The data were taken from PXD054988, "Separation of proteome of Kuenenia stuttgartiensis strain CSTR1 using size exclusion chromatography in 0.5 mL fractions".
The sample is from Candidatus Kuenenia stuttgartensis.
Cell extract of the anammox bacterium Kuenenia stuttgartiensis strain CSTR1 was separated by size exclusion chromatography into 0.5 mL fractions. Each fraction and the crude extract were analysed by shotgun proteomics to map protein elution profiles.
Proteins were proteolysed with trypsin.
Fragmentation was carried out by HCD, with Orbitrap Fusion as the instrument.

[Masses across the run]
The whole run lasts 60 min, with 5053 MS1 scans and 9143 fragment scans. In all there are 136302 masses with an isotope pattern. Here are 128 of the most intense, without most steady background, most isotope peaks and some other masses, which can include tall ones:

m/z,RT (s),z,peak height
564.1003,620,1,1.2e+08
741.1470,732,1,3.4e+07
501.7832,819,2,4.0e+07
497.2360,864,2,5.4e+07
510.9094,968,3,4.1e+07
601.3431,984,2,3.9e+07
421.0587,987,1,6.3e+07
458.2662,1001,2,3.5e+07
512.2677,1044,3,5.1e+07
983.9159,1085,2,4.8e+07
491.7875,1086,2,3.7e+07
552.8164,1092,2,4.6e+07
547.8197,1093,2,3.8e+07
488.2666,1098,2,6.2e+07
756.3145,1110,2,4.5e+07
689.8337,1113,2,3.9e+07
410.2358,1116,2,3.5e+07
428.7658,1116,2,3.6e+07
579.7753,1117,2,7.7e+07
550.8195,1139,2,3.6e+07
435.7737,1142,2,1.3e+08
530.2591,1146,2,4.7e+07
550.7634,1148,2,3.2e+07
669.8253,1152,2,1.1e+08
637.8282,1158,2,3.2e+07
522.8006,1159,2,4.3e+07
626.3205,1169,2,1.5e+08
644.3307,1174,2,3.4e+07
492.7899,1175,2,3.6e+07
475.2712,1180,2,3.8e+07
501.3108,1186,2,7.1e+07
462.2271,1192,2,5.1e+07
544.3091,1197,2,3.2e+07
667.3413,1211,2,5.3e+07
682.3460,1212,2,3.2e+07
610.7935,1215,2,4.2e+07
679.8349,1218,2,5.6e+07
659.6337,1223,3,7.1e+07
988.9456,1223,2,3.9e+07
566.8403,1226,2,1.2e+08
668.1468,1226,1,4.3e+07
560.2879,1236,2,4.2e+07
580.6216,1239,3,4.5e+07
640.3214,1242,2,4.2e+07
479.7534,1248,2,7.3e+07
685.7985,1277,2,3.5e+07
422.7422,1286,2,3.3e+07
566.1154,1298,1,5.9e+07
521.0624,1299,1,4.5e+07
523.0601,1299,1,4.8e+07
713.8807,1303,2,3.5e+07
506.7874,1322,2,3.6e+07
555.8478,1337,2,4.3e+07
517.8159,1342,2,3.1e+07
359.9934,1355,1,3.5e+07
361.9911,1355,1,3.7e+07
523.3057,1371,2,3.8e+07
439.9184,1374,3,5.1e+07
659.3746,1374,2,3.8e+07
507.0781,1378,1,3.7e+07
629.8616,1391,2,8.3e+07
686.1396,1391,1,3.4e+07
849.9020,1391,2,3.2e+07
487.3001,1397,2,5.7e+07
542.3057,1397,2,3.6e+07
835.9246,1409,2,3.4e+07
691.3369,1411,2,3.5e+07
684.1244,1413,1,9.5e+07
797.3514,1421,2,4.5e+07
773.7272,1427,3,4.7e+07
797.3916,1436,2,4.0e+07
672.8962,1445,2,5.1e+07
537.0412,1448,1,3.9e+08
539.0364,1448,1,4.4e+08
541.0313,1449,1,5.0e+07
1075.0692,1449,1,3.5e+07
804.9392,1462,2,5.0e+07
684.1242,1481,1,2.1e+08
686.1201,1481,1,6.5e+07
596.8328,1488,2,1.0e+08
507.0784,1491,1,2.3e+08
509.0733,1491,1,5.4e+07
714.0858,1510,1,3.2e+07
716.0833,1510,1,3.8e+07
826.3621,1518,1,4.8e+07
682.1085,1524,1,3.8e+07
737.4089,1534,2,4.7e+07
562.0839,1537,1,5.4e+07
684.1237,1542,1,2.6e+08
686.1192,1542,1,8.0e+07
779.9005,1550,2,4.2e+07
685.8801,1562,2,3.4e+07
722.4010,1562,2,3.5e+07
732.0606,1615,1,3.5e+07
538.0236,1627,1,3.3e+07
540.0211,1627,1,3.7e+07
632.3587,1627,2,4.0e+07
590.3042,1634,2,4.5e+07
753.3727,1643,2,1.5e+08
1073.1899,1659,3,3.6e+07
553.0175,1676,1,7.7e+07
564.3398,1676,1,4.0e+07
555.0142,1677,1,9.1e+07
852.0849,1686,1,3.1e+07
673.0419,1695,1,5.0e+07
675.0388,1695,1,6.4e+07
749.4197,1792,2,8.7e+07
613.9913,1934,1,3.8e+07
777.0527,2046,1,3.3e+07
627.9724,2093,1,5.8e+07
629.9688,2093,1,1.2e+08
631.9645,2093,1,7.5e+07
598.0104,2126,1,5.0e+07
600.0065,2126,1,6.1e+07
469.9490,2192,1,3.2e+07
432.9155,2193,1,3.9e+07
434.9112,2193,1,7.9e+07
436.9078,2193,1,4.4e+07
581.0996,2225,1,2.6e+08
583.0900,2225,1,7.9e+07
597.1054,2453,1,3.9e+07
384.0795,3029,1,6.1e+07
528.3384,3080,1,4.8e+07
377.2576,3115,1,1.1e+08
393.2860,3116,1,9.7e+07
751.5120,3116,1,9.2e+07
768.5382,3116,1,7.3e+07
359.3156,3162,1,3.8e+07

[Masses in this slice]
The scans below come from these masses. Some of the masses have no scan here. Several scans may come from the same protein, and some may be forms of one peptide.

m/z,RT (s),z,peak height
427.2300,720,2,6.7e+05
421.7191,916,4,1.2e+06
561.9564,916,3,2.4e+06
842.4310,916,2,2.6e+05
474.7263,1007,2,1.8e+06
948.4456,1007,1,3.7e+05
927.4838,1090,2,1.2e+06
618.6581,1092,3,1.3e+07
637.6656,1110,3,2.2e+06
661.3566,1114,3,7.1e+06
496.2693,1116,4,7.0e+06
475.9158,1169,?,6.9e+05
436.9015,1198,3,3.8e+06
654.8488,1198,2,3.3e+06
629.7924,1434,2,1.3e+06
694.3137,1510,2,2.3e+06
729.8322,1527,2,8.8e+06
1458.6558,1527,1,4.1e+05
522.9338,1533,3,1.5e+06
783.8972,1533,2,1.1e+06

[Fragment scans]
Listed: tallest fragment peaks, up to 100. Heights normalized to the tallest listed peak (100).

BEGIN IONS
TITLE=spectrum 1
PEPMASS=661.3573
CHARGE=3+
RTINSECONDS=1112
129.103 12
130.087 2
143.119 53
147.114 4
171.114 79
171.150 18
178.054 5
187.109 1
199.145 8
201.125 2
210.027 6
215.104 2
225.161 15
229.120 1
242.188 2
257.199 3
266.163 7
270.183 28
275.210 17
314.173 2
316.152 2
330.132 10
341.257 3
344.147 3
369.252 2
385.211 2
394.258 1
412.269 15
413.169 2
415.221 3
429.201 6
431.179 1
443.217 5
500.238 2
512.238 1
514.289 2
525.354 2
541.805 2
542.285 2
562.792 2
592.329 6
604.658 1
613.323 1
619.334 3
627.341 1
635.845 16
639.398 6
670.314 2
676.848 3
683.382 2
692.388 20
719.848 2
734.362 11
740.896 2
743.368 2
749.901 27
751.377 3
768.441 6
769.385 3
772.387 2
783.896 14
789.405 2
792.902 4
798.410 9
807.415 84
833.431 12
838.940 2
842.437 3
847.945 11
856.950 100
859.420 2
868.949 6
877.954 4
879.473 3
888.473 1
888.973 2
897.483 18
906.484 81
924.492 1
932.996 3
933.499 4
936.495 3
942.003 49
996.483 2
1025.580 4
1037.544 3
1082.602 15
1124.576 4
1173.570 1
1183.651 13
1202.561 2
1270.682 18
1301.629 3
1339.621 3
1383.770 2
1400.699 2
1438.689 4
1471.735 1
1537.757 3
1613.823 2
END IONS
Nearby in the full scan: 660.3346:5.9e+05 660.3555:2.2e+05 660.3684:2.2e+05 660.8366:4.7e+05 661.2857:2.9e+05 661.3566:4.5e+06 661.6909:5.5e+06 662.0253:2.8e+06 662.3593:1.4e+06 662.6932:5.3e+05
Peak annotations: 147.114 y1 +K, 275.210 y2 +K, 412.269 y3 +H, 525.354 y4 +I, 639.398 y5 +N, 768.441 y6 +E, 897.483 y7 +E, 1025.580 y8 +K, 1082.602 y9 +G, 541.805 y9++, 1183.651 y10 +T, 592.329 y10++, 1270.682 y11 +S, 635.845 y11++, 1383.770 y12 +L, 692.388 y12++, 749.901 y13++ +D, 1613.823 y14 +D, 807.415 y14++, 856.950 y15++ +V, 906.484 y16++ +V, 604.658 y16+++, 942.003 y17++ +A, 171.114 b2 +VA, 270.183 b3 +V, 369.252 b4 +V, 129.103 y1-H2O, 130.087 y1-NH3, 257.199 y2-H2O, 394.258 y3-H2O, 879.473 y7-H2O, 683.382 y12-H2O++, 740.896 y13-H2O++, 798.410 y14-H2O++, 847.945 y15-H2O++, 932.996 y17-H2O++, 143.119 a2, 242.188 a3, 341.257 a4, 171.150 int. VV-CO, 187.109 int. VD-CO, 199.145 int. VV, 201.125 int. LS, 215.104 int. VD, 229.120 int. DL, 266.163 int. HK, 314.173 int. VVD, 316.152 int. DLS, 330.132 int. VDD, 344.147 int. DDL, 385.211 int. AVVD, 429.201 int. VVDD, 431.179 int. DDLS, 443.217 int. VDDL, 933.499 y17-H2O++ iso1
Top candidate: VAVVDDLSTGKEENIHKK [0.99]
Source protein: Putative UDP-glucose 4-epimerase (RmlB, Q1Q482, Kuenenia stuttgartiensis)

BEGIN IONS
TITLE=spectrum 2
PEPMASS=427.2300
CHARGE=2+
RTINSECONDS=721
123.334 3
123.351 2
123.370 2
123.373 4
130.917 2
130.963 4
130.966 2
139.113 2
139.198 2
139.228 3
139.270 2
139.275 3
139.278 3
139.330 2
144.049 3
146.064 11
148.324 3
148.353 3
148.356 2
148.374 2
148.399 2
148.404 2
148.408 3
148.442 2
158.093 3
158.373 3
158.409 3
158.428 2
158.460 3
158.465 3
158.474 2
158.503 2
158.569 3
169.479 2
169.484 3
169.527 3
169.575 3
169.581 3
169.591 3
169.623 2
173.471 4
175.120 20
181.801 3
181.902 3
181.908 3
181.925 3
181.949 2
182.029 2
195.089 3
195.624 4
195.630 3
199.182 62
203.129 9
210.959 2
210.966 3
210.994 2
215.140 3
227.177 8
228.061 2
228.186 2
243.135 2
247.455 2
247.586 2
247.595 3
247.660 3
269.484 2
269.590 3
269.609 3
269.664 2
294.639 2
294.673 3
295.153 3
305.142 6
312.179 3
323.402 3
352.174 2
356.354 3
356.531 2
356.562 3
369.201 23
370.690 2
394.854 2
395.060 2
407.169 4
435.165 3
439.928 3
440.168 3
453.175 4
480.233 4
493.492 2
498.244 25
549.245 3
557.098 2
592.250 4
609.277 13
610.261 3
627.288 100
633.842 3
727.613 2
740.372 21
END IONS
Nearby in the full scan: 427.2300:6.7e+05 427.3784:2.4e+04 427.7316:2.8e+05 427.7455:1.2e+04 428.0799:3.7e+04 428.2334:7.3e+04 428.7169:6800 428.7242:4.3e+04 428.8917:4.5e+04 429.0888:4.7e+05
Peak annotations: 175.120 y1 +R, 312.179 y2 +H, 369.201 y3 +G, 498.244 y4 +E, 627.288 y5 +E, 740.372 y6 +I, 370.690 y6++, 227.177 b2 +LI, 158.093 y1-NH3, 295.153 y2-NH3, 352.174 y3-NH3, 480.233 y4-H2O, 609.277 y5-H2O, 610.261 y5-NH3, 305.142 y5-H2O++, 199.182 a2, 195.089 int. GH, 215.140 int. IE-CO, 243.135 int. IE, 453.175 int. EEGH
Top candidate: LIEEGHR [0.99]
Source protein: Putative UDP-glucose 4-epimerase (RmlB, Q1Q482, Kuenenia stuttgartiensis)

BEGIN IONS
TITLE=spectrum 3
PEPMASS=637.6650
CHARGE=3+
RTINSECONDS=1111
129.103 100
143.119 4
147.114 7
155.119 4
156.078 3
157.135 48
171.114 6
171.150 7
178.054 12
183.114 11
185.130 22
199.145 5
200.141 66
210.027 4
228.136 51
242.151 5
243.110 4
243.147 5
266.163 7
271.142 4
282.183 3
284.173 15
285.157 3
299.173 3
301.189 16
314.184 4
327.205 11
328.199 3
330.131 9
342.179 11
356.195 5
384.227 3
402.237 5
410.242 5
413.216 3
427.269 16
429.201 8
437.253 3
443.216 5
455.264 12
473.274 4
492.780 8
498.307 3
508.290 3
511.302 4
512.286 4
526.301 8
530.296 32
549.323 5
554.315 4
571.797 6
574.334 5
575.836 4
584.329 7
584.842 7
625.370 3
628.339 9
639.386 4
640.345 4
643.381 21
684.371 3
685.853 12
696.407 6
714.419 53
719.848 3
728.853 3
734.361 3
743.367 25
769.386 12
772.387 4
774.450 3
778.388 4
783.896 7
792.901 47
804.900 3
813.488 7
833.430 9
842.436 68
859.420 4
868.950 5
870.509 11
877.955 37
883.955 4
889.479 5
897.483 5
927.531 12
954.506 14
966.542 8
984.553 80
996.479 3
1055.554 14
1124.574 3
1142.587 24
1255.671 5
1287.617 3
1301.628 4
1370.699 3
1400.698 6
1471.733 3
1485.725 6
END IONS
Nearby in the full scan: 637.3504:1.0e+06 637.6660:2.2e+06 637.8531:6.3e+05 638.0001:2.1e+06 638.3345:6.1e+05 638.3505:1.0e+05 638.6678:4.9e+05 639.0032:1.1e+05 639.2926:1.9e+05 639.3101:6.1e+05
Peak annotations: 147.114 y1 +K, 284.173 y2 +H, 511.302 y4 +NI, 640.345 y5 +E, 769.386 y6 +E, 897.483 y7 +K, 954.506 y8 +G, 1055.554 y9 +T, 1142.587 y10 +S, 571.797 y10++, 1255.671 y11 +L, 628.339 y11++, 1370.699 y12 +D, 685.853 y12++, 1485.725 y13 +D, 743.367 y13++, 792.901 y14++ +V, 842.436 y15++ +V, 877.955 y16++ +A, 228.136 b2 +[Carbamidomethyl]-VA, 327.205 b3 +V, 1400.698 b13, 266.163 y2-H2O, 1124.574 y10-H2O, 734.361 y13-H2O++, 783.896 y14-H2O++, 833.430 y15-H2O++, 868.950 y16-H2O++, 129.103 a1, 200.141 a2, 143.119 int. AV-CO, 171.114 int. AV, 171.150 int. VV-CO, 199.145 int. VV, 330.131 int. VDD, 429.201 int. VVDD, 443.216 int. VDDL
Top candidate: [Carbamidomethyl]-VAVVDDLSTGKEENIHK [0.60]; or another sequence or form [0.40]
Source protein: Putative UDP-glucose 4-epimerase (RmlB, Q1Q482, Kuenenia stuttgartiensis), if the peptide is right

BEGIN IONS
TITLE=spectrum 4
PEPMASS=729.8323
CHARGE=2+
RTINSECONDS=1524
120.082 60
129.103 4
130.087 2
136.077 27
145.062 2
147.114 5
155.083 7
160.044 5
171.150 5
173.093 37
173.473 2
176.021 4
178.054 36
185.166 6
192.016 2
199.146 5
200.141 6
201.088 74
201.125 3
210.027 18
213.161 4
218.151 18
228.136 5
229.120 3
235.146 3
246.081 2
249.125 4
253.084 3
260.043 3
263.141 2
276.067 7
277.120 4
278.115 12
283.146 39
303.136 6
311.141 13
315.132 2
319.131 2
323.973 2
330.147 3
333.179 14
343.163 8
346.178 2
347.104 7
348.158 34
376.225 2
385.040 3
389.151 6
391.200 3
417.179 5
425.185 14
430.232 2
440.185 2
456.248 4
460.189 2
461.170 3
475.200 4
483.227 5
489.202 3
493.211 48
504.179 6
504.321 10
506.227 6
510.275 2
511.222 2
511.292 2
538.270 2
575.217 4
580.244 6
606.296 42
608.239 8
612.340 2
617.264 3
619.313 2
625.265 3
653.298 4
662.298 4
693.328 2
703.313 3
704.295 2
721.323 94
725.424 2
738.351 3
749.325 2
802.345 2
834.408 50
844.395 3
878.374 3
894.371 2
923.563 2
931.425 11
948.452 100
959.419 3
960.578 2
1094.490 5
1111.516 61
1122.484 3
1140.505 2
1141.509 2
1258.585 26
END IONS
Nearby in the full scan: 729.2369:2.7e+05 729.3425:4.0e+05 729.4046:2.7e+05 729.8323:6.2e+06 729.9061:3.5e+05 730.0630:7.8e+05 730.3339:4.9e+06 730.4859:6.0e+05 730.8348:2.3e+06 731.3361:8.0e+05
Peak annotations: 147.114 y1 +K, 218.151 y2 +A, 333.179 y3 +D, 493.211 y4 +C[Carbamidomethyl], 606.296 y5 +I, 721.323 y6 +D, 834.408 y7 +I, 948.452 y8 +N, 1111.516 y9 +Y, 1258.585 y10 +F, 201.088 b2 +AE, 348.158 b3 +F, 511.222 b4 +Y, 625.265 b5 +N, 738.351 b6 +I, 129.103 y1-H2O, 130.087 y1-NH3, 200.141 y2-H2O, 201.125 y2-NH3, 475.200 y4-H2O, 703.313 y6-H2O, 704.295 y6-NH3, 931.425 y8-NH3, 1094.490 y9-NH3, 330.147 b3-H2O, 608.239 b5-NH3, 173.093 a2, 483.227 a4, 228.136 int. NI, 229.120 int. ID, 249.125 int. EF-CO, 276.067 int. C[Carbamidomethyl]D, 277.120 int. EF, 278.115 int. YN, 283.146 int. FY-CO, 311.141 int. FY, 343.163 int. NID, 347.104 int. C[Carbamidomethyl]DA, 389.151 int. DIC[Carbamidomethyl], 391.200 int. YNI, 425.185 int. FYN, 440.185 int. EFY, 456.248 int. NIDI, 460.189 int. IC[Carbamidomethyl]DA, 504.179 int. DIC[Carbamidomethyl]D, 506.227 int. YNID, 538.270 int. FYNI, 120.082 Imm-F, 136.077 Imm-Y
Top candidate: AEFYNIDIC[Carbamidomethyl]DAK [0.99]
Source protein: Putative UDP-glucose 4-epimerase (RmlB, Q1Q482, Kuenenia stuttgartiensis)

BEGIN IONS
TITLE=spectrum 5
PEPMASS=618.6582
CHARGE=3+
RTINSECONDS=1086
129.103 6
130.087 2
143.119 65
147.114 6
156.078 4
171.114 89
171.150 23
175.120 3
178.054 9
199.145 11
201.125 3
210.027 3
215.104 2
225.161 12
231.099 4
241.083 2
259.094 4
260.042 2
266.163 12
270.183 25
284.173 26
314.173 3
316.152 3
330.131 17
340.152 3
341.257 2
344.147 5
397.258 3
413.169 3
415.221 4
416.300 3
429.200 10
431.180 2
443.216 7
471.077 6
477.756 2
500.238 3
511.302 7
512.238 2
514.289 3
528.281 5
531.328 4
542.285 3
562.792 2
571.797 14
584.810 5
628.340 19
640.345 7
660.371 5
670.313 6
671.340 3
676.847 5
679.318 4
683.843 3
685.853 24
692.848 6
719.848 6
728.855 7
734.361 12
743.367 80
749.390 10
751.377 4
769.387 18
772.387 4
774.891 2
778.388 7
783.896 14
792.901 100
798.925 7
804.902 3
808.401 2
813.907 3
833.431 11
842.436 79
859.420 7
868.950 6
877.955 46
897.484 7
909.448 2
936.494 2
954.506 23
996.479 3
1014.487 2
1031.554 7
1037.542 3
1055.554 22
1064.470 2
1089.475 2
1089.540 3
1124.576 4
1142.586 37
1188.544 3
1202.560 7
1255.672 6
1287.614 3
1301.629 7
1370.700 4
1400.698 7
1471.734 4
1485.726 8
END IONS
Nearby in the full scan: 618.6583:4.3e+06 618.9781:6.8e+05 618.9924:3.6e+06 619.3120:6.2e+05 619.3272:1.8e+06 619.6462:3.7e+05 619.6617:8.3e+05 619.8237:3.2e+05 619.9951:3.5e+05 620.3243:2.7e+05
Relative to scan 1, the neutral mass is about 128.10 Da lighter. Recurring here: that scan's b2, b3 and y1. Moved by the same mass: that scan's y3 to 284.173 (y2 here), y4 to 397.258 (y3 here), y5 to 511.302 (y4 here), y6 to 640.345 (y5 here), y7 to 769.387 (y6 here).
Peak annotations: 147.114 y1 +K, 284.173 y2 +H, 397.258 y3 +I, 511.302 y4 +N, 640.345 y5 +E, 769.387 y6 +E, 897.484 y7 +K, 954.506 y8 +G, 477.756 y8++, 1055.554 y9 +T, 528.281 y9++, 1142.586 y10 +S, 571.797 y10++, 1255.672 y11 +L, 628.340 y11++, 1370.700 y12 +D, 685.853 y12++, 1485.726 y13 +D, 743.367 y13++, 792.901 y14++ +V, 842.436 y15++ +V, 877.955 y16++ +A, 171.114 b2 +VA, 270.183 b3 +V, 129.103 y1-H2O, 130.087 y1-NH3, 266.163 y2-H2O, 751.377 y6-H2O, 936.494 y8-H2O, 1037.542 y9-H2O, 1124.576 y10-H2O, 562.792 y10-H2O++, 676.847 y12-H2O++, 734.361 y13-H2O++, 783.896 y14-H2O++, 833.431 y15-H2O++, 868.950 y16-H2O++, 143.119 a2, 171.150 int. VV-CO, 199.145 int. VV, 201.125 int. LS, 215.104 int. VD, 231.099 int. EE-CO, 241.083 int. EE-H2O, 259.094 int. EE, 314.173 int. VVD, 316.152 int. DLS, 330.131 int. VDD, 344.147 int. DDL, 429.200 int. VVDD, 431.180 int. DDLS, 443.216 int. VDDL
Top candidate: VAVVDDLSTGKEENIHK [0.99]
Source protein: Putative UDP-glucose 4-epimerase (RmlB, Q1Q482, Kuenenia stuttgartiensis)

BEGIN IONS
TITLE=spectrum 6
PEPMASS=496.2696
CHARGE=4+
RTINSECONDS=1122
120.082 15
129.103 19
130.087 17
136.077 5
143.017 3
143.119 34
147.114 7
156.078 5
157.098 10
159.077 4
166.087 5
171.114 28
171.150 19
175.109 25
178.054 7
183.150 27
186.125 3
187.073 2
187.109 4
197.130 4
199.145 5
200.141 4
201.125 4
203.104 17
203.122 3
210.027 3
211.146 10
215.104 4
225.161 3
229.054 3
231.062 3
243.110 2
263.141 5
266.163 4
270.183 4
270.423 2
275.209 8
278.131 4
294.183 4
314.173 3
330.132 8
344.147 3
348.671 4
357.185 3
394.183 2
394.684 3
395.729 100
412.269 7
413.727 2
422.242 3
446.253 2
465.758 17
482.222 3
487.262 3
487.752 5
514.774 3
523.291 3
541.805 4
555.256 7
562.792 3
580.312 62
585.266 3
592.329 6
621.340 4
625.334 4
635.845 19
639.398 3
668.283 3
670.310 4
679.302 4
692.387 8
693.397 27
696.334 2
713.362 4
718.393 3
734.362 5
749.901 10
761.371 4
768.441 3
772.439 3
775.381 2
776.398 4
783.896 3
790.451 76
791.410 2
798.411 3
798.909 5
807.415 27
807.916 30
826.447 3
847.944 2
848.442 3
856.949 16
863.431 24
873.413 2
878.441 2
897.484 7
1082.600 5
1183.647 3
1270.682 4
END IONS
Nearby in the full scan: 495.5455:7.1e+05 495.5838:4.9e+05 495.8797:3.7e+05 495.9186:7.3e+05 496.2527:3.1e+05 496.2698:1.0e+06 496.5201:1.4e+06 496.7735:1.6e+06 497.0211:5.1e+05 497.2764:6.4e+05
The same neutral mass as scan 1, at another charge and at about the same time. Recurring here: that scan's y10, y10++, y11, y11++, y12++, y13++, y14++ and y15++.
Peak annotations: 147.114 y1 +K, 275.209 y2 +K, 412.269 y3 +H, 639.398 y5 +NI, 768.441 y6 +E, 897.484 y7 +E, 1082.600 y9 +GK, 541.805 y9++, 1183.647 y10 +T, 592.329 y10++, 1270.682 y11 +S, 635.845 y11++, 692.387 y12++ +L, 749.901 y13++ +D, 807.415 y14++ +D, 856.949 y15++ +V, 171.114 b2 +VA, 270.183 b3 +V, 129.103 y1-H2O, 130.087 y1-NH3, 798.411 y14-H2O++, 798.909 y14-NH3++, 847.944 y15-H2O++, 848.442 y15-NH3++, 143.119 a2, 314.173 int. VVD, 330.132 int. VDD, 344.147 int. DDL, 807.916 y14++ iso1
Top candidate: VAVVDDLSTGKEENIHKK [0.99]
Source protein: Putative UDP-glucose 4-epimerase (RmlB, Q1Q482, Kuenenia stuttgartiensis)

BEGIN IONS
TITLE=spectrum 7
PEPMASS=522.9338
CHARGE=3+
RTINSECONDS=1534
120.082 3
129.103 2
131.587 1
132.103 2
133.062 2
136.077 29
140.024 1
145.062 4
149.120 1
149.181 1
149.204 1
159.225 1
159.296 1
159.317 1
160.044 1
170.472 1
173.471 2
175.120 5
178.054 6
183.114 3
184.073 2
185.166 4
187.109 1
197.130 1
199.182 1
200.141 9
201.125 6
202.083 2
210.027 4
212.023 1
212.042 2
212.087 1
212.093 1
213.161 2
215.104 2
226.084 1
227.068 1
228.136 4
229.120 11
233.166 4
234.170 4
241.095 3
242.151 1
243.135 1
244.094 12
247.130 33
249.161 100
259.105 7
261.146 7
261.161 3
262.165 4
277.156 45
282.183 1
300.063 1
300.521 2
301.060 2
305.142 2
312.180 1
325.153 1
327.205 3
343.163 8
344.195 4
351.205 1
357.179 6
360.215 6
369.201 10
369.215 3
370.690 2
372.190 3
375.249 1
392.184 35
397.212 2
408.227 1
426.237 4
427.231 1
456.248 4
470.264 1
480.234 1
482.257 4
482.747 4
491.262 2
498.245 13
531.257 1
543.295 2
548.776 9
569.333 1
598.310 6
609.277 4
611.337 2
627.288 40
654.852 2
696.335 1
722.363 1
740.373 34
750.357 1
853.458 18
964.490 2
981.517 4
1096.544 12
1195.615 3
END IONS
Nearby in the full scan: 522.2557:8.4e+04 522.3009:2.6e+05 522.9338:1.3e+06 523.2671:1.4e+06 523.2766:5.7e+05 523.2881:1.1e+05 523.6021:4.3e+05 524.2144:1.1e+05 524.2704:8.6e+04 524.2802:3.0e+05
Against scan 2, this peptide measures about 713.33 Da heavier. The peaks in common include scan 2's y1, y2, y3, y4, y5, y6 and y6++.
Peak annotations: 175.120 y1 +R, 312.180 y2 +H, 369.201 y3 +G, 498.245 y4 +E, 627.288 y5 +E, 740.373 y6 +I, 370.690 y6++, 853.458 y7 +L, 427.231 y7++, 981.517 y8 +Q, 491.262 y8++, 1096.544 y9 +D, 548.776 y9++, 1195.615 y10 +V, 598.310 y10++, 654.852 y11++ +L, 145.062 b2 +GS, 259.105 b3 +N, 372.190 b4 +L, 480.234 y4-H2O, 609.277 y5-H2O, 305.142 y5-H2O++, 722.363 y6-H2O, 964.490 y8-NH3, 482.257 y8-H2O++, 482.747 y8-NH3++, 241.095 b3-H2O, 696.335 b7-H2O, 344.195 a4, 327.205 int. NLV, 343.163 int. VDQ, 357.179 int. DQL, 456.248 int. LVDQ, 470.264 int. DQLI
Top candidate: GSNLVDQLIEEGHR [0.99]
Source protein: Putative UDP-glucose 4-epimerase (RmlB, Q1Q482, Kuenenia stuttgartiensis)

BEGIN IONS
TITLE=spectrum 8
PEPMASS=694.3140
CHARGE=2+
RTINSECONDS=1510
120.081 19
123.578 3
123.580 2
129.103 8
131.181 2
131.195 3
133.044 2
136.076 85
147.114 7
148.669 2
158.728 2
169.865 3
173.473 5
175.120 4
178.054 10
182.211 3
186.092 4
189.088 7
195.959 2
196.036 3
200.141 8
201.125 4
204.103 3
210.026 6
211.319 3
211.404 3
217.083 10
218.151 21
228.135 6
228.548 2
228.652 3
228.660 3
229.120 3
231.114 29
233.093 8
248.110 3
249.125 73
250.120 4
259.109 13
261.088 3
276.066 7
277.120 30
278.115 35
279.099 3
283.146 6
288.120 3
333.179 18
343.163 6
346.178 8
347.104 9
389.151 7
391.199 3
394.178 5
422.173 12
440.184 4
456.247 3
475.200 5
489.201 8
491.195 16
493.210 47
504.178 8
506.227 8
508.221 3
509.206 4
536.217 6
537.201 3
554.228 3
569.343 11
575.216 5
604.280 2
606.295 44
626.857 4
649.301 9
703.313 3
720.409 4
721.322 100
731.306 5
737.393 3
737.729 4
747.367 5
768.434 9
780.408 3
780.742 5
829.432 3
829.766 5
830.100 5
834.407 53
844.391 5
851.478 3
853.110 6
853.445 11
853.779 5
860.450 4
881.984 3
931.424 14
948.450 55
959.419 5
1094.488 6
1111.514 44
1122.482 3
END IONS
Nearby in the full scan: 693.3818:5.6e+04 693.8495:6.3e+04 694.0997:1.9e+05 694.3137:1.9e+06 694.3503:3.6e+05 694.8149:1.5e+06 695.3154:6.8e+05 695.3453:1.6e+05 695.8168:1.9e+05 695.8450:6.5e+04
Compared with scan 4, this peptide measures about 71.04 Da lighter. Shared peaks include that scan's y2, y3, y4, y5, y6, y7, y8 and y9. Moved by the same mass: scan 4's b3 to 277.120 (b2 here), b4 to 440.184 (b3 here), b5 to 554.228 (b4 here).
Peak annotations: 147.114 y1 +K, 218.151 y2 +A, 333.179 y3 +D, 493.210 y4 +C[Carbamidomethyl], 606.295 y5 +I, 721.322 y6 +D, 834.407 y7 +I, 948.450 y8 +N, 1111.514 y9 +Y, 277.120 b2 +EF, 440.184 b3 +Y, 554.228 b4 +N, 129.103 y1-H2O, 200.141 y2-H2O, 201.125 y2-NH3, 475.200 y4-H2O, 703.313 y6-H2O, 931.424 y8-NH3, 1094.488 y9-NH3, 259.109 b2-H2O, 422.173 b3-H2O, 536.217 b4-H2O, 537.201 b4-NH3, 649.301 b5-H2O, 249.125 a2, 228.135 int. NI, 229.120 int. ID, 250.120 int. YN-CO, 276.066 int. C[Carbamidomethyl]D, 278.115 int. YN, 343.163 int. NID, 347.104 int. C[Carbamidomethyl]DA, 389.151 int. DIC[Carbamidomethyl], 391.199 int. YNI, 456.247 int. NIDI, 504.178 int. DIC[Carbamidomethyl]D, 506.227 int. YNID, 120.081 Imm-F, 133.044 Imm-C(cam), 136.076 Imm-Y
Top candidate: EFYNIDIC[Carbamidomethyl]DAK [0.99]
Source protein: Putative UDP-glucose 4-epimerase (RmlB, Q1Q482, Kuenenia stuttgartiensis)

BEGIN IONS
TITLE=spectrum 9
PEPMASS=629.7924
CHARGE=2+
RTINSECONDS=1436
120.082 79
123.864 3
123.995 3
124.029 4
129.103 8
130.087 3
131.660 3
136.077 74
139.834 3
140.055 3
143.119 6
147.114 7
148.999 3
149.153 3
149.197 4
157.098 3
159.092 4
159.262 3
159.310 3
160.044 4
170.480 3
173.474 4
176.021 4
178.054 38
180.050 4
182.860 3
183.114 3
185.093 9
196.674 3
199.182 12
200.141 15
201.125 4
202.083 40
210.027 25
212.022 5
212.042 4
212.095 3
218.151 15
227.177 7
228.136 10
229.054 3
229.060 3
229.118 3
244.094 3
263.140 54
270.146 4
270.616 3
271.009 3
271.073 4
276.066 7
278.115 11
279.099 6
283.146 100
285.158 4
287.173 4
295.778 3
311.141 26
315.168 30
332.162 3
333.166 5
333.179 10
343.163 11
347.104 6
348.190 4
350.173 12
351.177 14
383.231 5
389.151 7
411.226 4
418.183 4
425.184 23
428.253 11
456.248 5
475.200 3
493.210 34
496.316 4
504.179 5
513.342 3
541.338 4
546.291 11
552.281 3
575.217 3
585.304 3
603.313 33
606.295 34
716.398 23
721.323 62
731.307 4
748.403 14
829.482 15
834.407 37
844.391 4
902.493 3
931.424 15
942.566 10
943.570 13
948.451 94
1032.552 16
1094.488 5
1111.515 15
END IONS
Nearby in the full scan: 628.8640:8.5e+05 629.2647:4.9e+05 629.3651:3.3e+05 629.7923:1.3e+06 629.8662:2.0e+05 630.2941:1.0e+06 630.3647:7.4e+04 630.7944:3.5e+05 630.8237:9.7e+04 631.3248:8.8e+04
Relative to scan 8, this peptide measures about 129.04 Da lighter. The peaks in common include that scan's y2, y3, y4, y5, y6, y7, y8 and y9. Shifted by that mass: that scan's b3 to 311.141 (b2 here), b4 to 425.184 (b3 here).
Peak annotations: 147.114 y1 +K, 218.151 y2 +A, 333.179 y3 +D, 493.210 y4 +C[Carbamidomethyl], 606.295 y5 +I, 721.323 y6 +D, 834.407 y7 +I, 948.451 y8 +N, 1111.515 y9 +Y, 311.141 b2 +FY, 425.184 b3 +N, 129.103 y1-H2O, 130.087 y1-NH3, 200.141 y2-H2O, 201.125 y2-NH3, 315.168 y3-H2O, 475.200 y4-H2O, 931.424 y8-NH3, 1094.488 y9-NH3, 283.146 a2, 228.136 int. NI, 229.118 int. ID, 276.066 int. C[Carbamidomethyl]D, 278.115 int. YN, 343.163 int. NID, 347.104 int. C[Carbamidomethyl]DA, 389.151 int. DIC[Carbamidomethyl], 456.248 int. NIDI, 504.179 int. DIC[Carbamidomethyl]D, 120.082 Imm-F, 136.077 Imm-Y
Top candidate: FYNIDIC[Carbamidomethyl]DAK [0.99]
Source protein: Putative UDP-glucose 4-epimerase (RmlB, Q1Q482, Kuenenia stuttgartiensis)

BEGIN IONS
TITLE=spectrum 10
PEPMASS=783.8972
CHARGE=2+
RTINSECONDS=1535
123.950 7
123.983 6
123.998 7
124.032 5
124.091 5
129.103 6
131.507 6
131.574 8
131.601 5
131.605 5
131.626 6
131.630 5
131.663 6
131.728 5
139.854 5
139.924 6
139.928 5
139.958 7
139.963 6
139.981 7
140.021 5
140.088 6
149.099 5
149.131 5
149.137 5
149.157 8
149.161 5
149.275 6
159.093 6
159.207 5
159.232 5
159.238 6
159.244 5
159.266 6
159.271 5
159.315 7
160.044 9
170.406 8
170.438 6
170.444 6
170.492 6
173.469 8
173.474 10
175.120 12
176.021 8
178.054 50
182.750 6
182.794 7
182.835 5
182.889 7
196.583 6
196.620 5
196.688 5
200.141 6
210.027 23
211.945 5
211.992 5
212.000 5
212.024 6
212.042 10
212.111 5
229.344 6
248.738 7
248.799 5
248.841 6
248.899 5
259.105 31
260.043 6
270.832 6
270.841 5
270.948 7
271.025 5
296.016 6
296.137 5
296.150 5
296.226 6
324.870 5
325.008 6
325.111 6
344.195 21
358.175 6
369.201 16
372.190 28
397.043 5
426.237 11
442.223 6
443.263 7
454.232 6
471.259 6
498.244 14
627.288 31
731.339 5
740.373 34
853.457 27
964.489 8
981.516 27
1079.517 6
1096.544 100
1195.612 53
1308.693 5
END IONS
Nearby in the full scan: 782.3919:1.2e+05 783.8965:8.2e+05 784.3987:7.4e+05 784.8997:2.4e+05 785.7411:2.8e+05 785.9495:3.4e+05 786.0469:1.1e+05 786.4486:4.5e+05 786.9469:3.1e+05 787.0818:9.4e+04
Same neutral mass as scan 7, at another charge and at about the same time. The peaks in common include that scan's y3, y4, y5, y6, y7, y8, y9 and y10.
Peak annotations: 175.120 y1 +R, 369.201 y3 +GH, 498.244 y4 +E, 627.288 y5 +E, 740.373 y6 +I, 853.457 y7 +L, 981.516 y8 +Q, 1096.544 y9 +D, 1195.612 y10 +V, 1308.693 y11 +L, 259.105 b3 +GSN, 372.190 b4 +L, 471.259 b5 +V, 964.489 y8-NH3, 1079.517 y9-NH3, 454.232 b5-NH3, 344.195 a4, 443.263 a5
Top candidate: GSNLVDQLIEEGHR [0.99]
Source protein: Putative UDP-glucose 4-epimerase (RmlB, Q1Q482, Kuenenia stuttgartiensis)

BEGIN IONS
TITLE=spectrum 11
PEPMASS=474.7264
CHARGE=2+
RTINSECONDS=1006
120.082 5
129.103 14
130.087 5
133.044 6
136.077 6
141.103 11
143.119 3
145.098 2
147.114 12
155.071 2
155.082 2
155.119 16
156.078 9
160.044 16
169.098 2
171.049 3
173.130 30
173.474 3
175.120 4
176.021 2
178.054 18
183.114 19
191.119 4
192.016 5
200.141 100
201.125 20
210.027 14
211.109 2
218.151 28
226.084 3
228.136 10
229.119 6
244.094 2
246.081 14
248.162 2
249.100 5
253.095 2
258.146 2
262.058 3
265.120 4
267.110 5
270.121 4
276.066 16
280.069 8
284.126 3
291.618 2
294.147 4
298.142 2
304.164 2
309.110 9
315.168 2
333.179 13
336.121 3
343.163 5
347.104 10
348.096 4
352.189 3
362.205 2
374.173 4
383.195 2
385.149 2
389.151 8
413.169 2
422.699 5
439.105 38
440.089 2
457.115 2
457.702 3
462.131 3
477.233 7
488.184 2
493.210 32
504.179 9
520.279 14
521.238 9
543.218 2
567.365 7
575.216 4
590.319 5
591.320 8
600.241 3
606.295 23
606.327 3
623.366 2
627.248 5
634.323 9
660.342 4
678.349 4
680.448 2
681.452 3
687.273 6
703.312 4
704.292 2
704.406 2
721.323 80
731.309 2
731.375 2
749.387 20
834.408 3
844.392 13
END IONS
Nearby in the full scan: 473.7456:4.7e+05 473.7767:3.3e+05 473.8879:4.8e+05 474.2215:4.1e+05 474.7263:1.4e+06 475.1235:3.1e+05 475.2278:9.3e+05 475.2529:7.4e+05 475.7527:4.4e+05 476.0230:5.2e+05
Against scan 9, the neutral mass is about 310.13 Da lighter. Shared peaks include scan 9's y1, y2, y3, y4, y5, y6 and y7.
Peak annotations: 147.114 y1 +K, 218.151 y2 +A, 333.179 y3 +D, 493.210 y4 +C[Carbamidomethyl], 606.295 y5 +I, 721.323 y6 +D, 834.408 y7 +I, 228.136 b2 +NI, 343.163 b3 +D, 731.309 b6 +IC[Carbamidomethyl]D, 129.103 y1-H2O, 130.087 y1-NH3, 201.125 y2-NH3, 703.312 y6-H2O, 704.292 y6-NH3, 211.109 b2-NH3, 200.141 a2, 315.168 a3, 347.104 int. C[Carbamidomethyl]DA, 389.151 int. DIC[Carbamidomethyl], 504.179 int. DIC[Carbamidomethyl]D, 133.044 Imm-C(cam)
Top candidate: NIDIC[Carbamidomethyl]DAK [0.99]
Source protein: Putative UDP-glucose 4-epimerase (RmlB, Q1Q482, Kuenenia stuttgartiensis)

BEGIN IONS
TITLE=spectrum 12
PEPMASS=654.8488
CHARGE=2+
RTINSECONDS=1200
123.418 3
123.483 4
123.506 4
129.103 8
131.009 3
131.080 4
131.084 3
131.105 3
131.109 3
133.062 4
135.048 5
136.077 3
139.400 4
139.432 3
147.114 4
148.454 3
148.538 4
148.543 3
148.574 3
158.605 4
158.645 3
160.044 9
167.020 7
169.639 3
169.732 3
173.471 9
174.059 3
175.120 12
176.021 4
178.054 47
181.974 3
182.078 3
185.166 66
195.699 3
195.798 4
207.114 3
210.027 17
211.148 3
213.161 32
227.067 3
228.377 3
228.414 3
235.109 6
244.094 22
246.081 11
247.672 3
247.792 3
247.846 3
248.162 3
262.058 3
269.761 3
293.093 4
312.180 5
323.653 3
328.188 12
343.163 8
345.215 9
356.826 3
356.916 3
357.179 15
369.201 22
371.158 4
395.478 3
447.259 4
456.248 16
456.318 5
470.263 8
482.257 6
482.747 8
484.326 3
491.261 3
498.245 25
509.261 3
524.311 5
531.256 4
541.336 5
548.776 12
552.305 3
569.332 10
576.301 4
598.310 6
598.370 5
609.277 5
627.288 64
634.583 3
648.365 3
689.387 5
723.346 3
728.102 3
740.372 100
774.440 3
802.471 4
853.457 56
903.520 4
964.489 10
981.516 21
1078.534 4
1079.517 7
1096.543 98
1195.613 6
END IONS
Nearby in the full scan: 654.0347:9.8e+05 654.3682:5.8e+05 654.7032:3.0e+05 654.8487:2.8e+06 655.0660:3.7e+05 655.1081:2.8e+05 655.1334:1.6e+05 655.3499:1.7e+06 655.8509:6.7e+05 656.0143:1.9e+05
Against scan 7, the neutral mass is about 258.10 Da lighter. Shared peaks include scan 7's y6, y7, y8, y8++, y9, y9++, y10 and y10++.
Peak annotations: 175.120 y1 +R, 312.180 y2 +H, 369.201 y3 +G, 498.245 y4 +E, 627.288 y5 +E, 740.372 y6 +I, 853.457 y7 +L, 981.516 y8 +Q, 491.261 y8++, 1096.543 y9 +D, 548.776 y9++, 1195.613 y10 +V, 598.310 y10++, 213.161 b2 +LV, 328.188 b3 +D, 456.248 b4 +Q, 569.332 b5 +L, 609.277 y5-H2O, 723.346 y6-NH3, 964.489 y8-NH3, 482.257 y8-H2O++, 482.747 y8-NH3++, 1078.534 y9-H2O, 1079.517 y9-NH3, 552.305 b5-NH3, 185.166 a2, 541.336 a5, 244.094 int. DQ, 343.163 int. VDQ, 357.179 int. DQL, 470.263 int. DQLI
Top candidate: LVDQLIEEGHR [0.99]
Source protein: Putative UDP-glucose 4-epimerase (RmlB, Q1Q482, Kuenenia stuttgartiensis)

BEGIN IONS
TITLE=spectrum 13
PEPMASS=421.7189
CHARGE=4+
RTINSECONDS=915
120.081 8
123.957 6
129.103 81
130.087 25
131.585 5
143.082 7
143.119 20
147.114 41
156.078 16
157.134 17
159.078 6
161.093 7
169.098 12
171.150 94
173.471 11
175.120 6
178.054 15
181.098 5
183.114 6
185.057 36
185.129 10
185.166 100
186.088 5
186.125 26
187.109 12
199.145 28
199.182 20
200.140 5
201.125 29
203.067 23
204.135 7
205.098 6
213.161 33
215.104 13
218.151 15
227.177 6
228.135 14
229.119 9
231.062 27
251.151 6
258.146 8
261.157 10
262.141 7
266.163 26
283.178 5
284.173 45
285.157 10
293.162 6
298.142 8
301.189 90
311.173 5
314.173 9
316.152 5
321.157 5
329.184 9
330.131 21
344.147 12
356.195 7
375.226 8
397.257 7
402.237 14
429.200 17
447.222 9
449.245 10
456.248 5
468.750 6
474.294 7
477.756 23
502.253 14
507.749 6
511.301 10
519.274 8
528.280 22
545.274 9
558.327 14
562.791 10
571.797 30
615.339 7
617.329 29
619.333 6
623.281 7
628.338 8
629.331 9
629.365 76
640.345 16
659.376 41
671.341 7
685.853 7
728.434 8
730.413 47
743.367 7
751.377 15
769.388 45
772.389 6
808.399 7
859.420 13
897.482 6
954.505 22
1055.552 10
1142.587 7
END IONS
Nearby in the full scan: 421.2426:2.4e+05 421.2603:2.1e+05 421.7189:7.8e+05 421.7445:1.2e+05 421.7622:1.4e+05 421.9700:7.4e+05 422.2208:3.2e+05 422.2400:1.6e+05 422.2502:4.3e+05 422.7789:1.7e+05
Against scan 5, the neutral mass is about 170.11 Da lighter. The peaks in common include that scan's y8++, y9, y9++, y10, y10++, y11++, y12++ and y13++.
Peak annotations: 147.114 y1 +K, 284.173 y2 +H, 397.257 y3 +I, 511.301 y4 +N, 640.345 y5 +E, 769.388 y6 +E, 897.482 y7 +K, 449.245 y7++, 954.505 y8 +G, 477.756 y8++, 1055.552 y9 +T, 528.280 y9++, 1142.587 y10 +S, 571.797 y10++, 628.338 y11++ +L, 685.853 y12++ +D, 743.367 y13++ +D, 199.145 b2 +VV, 314.173 b3 +D, 429.200 b4 +D, 129.103 y1-H2O, 130.087 y1-NH3, 266.163 y2-H2O, 751.377 y6-H2O, 468.750 y8-H2O++, 519.274 y9-H2O++, 562.791 y10-H2O++, 619.333 y11-H2O++, 171.150 a2, 298.142 int. DLS-H2O, 316.152 int. DLS, 330.131 int. VDD, 344.147 int. DDL
Top candidate: VVDDLSTGKEENIHK [0.99]
Source protein: Putative UDP-glucose 4-epimerase (RmlB, Q1Q482, Kuenenia stuttgartiensis)

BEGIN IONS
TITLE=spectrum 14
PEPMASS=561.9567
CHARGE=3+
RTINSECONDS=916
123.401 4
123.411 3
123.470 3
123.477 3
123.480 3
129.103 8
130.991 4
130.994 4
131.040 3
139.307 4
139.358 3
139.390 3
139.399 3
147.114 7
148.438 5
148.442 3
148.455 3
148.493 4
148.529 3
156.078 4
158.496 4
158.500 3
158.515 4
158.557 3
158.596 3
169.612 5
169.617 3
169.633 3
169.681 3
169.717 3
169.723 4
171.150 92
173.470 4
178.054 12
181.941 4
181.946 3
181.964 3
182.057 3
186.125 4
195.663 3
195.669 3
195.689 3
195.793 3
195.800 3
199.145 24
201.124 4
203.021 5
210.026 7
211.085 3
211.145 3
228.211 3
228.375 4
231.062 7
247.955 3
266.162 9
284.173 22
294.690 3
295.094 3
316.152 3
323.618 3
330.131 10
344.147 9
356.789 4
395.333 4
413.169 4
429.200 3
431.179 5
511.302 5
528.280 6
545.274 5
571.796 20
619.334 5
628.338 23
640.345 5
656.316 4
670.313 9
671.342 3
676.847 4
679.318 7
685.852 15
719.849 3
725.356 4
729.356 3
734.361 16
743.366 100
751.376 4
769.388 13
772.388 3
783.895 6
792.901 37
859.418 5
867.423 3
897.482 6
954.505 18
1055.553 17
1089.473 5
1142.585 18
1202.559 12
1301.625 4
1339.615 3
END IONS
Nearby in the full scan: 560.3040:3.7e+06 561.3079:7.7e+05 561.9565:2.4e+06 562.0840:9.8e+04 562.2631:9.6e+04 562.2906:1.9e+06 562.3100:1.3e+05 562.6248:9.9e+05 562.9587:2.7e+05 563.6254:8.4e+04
The same neutral mass as scan 13, at another charge and at about the same time. Shared peaks include that scan's y8, y9, y9++, y10, y10++, y11++, y12++ and y13++.
Peak annotations: 147.114 y1 +K, 284.173 y2 +H, 511.302 y4 +NI, 640.345 y5 +E, 769.388 y6 +E, 897.482 y7 +K, 954.505 y8 +G, 1055.553 y9 +T, 528.280 y9++, 1142.585 y10 +S, 571.796 y10++, 628.338 y11++ +L, 685.852 y12++ +D, 743.366 y13++ +D, 792.901 y14++ +V, 199.145 b2 +VV, 429.200 b4 +DD, 129.103 y1-H2O, 266.162 y2-H2O, 751.376 y6-H2O, 619.334 y11-H2O++, 676.847 y12-H2O++, 734.361 y13-H2O++, 783.895 y14-H2O++, 171.150 a2, 186.125 int. GK, 201.124 int. LS, 231.062 int. DD, 316.152 int. DLS, 330.131 int. VDD, 344.147 int. DDL, 431.179 int. DDLS
Top candidate: VVDDLSTGKEENIHK [0.99]
Source protein: Putative UDP-glucose 4-epimerase (RmlB, Q1Q482, Kuenenia stuttgartiensis)

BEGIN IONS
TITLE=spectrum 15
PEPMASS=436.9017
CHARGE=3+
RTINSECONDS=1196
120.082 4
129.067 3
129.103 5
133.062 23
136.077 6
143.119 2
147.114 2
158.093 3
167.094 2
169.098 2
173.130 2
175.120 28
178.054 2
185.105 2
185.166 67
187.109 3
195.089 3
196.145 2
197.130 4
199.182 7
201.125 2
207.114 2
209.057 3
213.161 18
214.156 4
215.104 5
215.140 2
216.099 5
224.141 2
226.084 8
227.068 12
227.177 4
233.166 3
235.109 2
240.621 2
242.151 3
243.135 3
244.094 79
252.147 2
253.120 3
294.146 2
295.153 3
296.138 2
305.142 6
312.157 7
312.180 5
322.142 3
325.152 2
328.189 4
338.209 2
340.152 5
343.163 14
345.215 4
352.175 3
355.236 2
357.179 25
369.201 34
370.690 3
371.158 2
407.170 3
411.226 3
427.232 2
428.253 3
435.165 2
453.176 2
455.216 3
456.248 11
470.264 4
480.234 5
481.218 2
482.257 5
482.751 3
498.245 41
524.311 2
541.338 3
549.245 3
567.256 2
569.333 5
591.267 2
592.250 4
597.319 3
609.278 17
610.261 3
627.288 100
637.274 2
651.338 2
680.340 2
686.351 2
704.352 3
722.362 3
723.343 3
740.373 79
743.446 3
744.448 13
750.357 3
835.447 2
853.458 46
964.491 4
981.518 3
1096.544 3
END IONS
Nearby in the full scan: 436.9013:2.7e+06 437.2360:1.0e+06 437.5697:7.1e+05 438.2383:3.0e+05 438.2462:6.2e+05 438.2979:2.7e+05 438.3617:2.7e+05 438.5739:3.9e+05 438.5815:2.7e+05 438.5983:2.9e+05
The same neutral mass as scan 12, in a different charge state and at about the same time. Shared peaks include that scan's y2, y3, y4, y5, y6, y7, y8 and y9.
Peak annotations: 175.120 y1 +R, 312.180 y2 +H, 369.201 y3 +G, 185.105 y3++, 498.245 y4 +E, 627.288 y5 +E, 740.373 y6 +I, 370.690 y6++, 853.458 y7 +L, 427.232 y7++, 981.518 y8 +Q, 1096.544 y9 +D, 213.161 b2 +LV, 328.189 b3 +D, 456.248 b4 +Q, 569.333 b5 +L, 158.093 y1-NH3, 295.153 y2-NH3, 352.175 y3-NH3, 480.234 y4-H2O, 481.218 y4-NH3, 240.621 y4-H2O++, 609.278 y5-H2O, 610.261 y5-NH3, 305.142 y5-H2O++, 722.362 y6-H2O, 723.343 y6-NH3, 835.447 y7-H2O, 964.491 y8-NH3, 482.257 y8-H2O++, 482.751 y8-NH3++, 185.166 a2, 428.253 a4, 541.338 a5, 167.094 int. GH-CO, 187.109 int. VD-CO, 195.089 int. GH, 199.182 int. LI-CO, 214.156 int. QL-CO, 215.104 int. VD, 215.140 int. IE-CO, 216.099 int. DQ-CO, 227.177 int. LI, 242.151 int. QL, 243.135 int. IE, 244.094 int. DQ, 343.163 int. VDQ, 355.236 int. QLI, 357.179 int. DQL, 453.176 int. EEGH, 470.264 int. DQLI
Top candidate: LVDQLIEEGHR [0.99]
Source protein: Putative UDP-glucose 4-epimerase (RmlB, Q1Q482, Kuenenia stuttgartiensis)

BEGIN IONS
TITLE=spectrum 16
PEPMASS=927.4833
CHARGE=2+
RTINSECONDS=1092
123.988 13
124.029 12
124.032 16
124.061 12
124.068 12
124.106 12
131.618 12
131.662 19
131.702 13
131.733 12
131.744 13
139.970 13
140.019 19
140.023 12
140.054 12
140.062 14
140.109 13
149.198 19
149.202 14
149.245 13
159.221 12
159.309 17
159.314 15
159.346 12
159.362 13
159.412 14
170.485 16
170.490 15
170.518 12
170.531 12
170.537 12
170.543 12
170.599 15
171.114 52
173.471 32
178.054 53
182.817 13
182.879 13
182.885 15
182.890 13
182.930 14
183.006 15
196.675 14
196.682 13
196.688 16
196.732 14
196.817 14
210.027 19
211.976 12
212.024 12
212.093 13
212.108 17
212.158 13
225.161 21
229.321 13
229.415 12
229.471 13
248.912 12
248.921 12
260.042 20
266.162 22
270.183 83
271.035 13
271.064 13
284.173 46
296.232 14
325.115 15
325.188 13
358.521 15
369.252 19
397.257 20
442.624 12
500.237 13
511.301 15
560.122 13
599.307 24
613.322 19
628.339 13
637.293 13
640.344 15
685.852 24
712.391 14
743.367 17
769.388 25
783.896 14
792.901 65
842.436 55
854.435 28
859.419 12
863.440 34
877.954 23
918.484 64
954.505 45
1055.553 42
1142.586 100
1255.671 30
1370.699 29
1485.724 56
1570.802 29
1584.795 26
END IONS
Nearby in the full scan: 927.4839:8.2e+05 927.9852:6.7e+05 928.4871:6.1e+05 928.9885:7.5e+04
Same neutral mass as scan 5, at another charge and at about the same time. Recurring here: that scan's y11++, y12, y12++, y13, y13++, y14++, y15++ and y16++.
Peak annotations: 284.173 y2 +HK, 397.257 y3 +I, 511.301 y4 +N, 640.344 y5 +E, 769.388 y6 +E, 954.505 y8 +GK, 1055.553 y9 +T, 1142.586 y10 +S, 1255.671 y11 +L, 628.339 y11++, 1370.699 y12 +D, 685.852 y12++, 1485.724 y13 +D, 743.367 y13++, 1584.795 y14 +V, 792.901 y14++, 842.436 y15++ +V, 877.954 y16++ +A, 171.114 b2 +VA, 270.183 b3 +V, 369.252 b4 +V, 599.307 b6 +DD, 712.391 b7 +L, 1570.802 b15, 854.435 b16++ +H, 266.162 y2-H2O, 783.896 y14-H2O++, 918.484 precursor-H2O++
Top candidate: VAVVDDLSTGKEENIHK [0.99]
Source protein: Putative UDP-glucose 4-epimerase (RmlB, Q1Q482, Kuenenia stuttgartiensis)

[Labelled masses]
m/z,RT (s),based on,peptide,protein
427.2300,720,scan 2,LIEEGHR,RmlB
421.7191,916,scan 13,VVDDLSTGKEENIHK,RmlB
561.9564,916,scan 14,VVDDLSTGKEENIHK,RmlB
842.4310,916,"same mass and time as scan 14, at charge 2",VVDDLSTGKEENIHK,RmlB
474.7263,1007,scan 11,NIDIC[Carbamidomethyl]DAK,RmlB
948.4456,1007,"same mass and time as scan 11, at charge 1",NIDIC[Carbamidomethyl]DAK,RmlB
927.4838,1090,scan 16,VAVVDDLSTGKEENIHK,RmlB
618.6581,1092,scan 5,VAVVDDLSTGKEENIHK,RmlB
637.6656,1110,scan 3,[Carbamidomethyl]-VAVVDDLSTGKEENIHK (uncertain),"RmlB, if the peptide is right"
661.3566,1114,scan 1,VAVVDDLSTGKEENIHKK,RmlB
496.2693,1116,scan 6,VAVVDDLSTGKEENIHKK,RmlB
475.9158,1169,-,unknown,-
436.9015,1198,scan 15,LVDQLIEEGHR,RmlB
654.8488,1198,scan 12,LVDQLIEEGHR,RmlB
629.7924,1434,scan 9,FYNIDIC[Carbamidomethyl]DAK,RmlB
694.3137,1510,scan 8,EFYNIDIC[Carbamidomethyl]DAK,RmlB
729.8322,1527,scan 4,AEFYNIDIC[Carbamidomethyl]DAK,RmlB
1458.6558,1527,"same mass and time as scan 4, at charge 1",AEFYNIDIC[Carbamidomethyl]DAK,RmlB
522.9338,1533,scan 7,GSNLVDQLIEEGHR,RmlB
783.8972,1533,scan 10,GSNLVDQLIEEGHR,RmlB

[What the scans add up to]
- Scans 1, 2, 4, 5, 6, 7, 8, 9, 10, 11, 12, 13, 14, 15 and 16: 10 peptides of Putative UDP-glucose 4-epimerase (RmlB, Q1Q482, Kuenenia stuttgartiensis). These scans cover residues 13-56 of its 319 residues. Scan 3 may belong here too.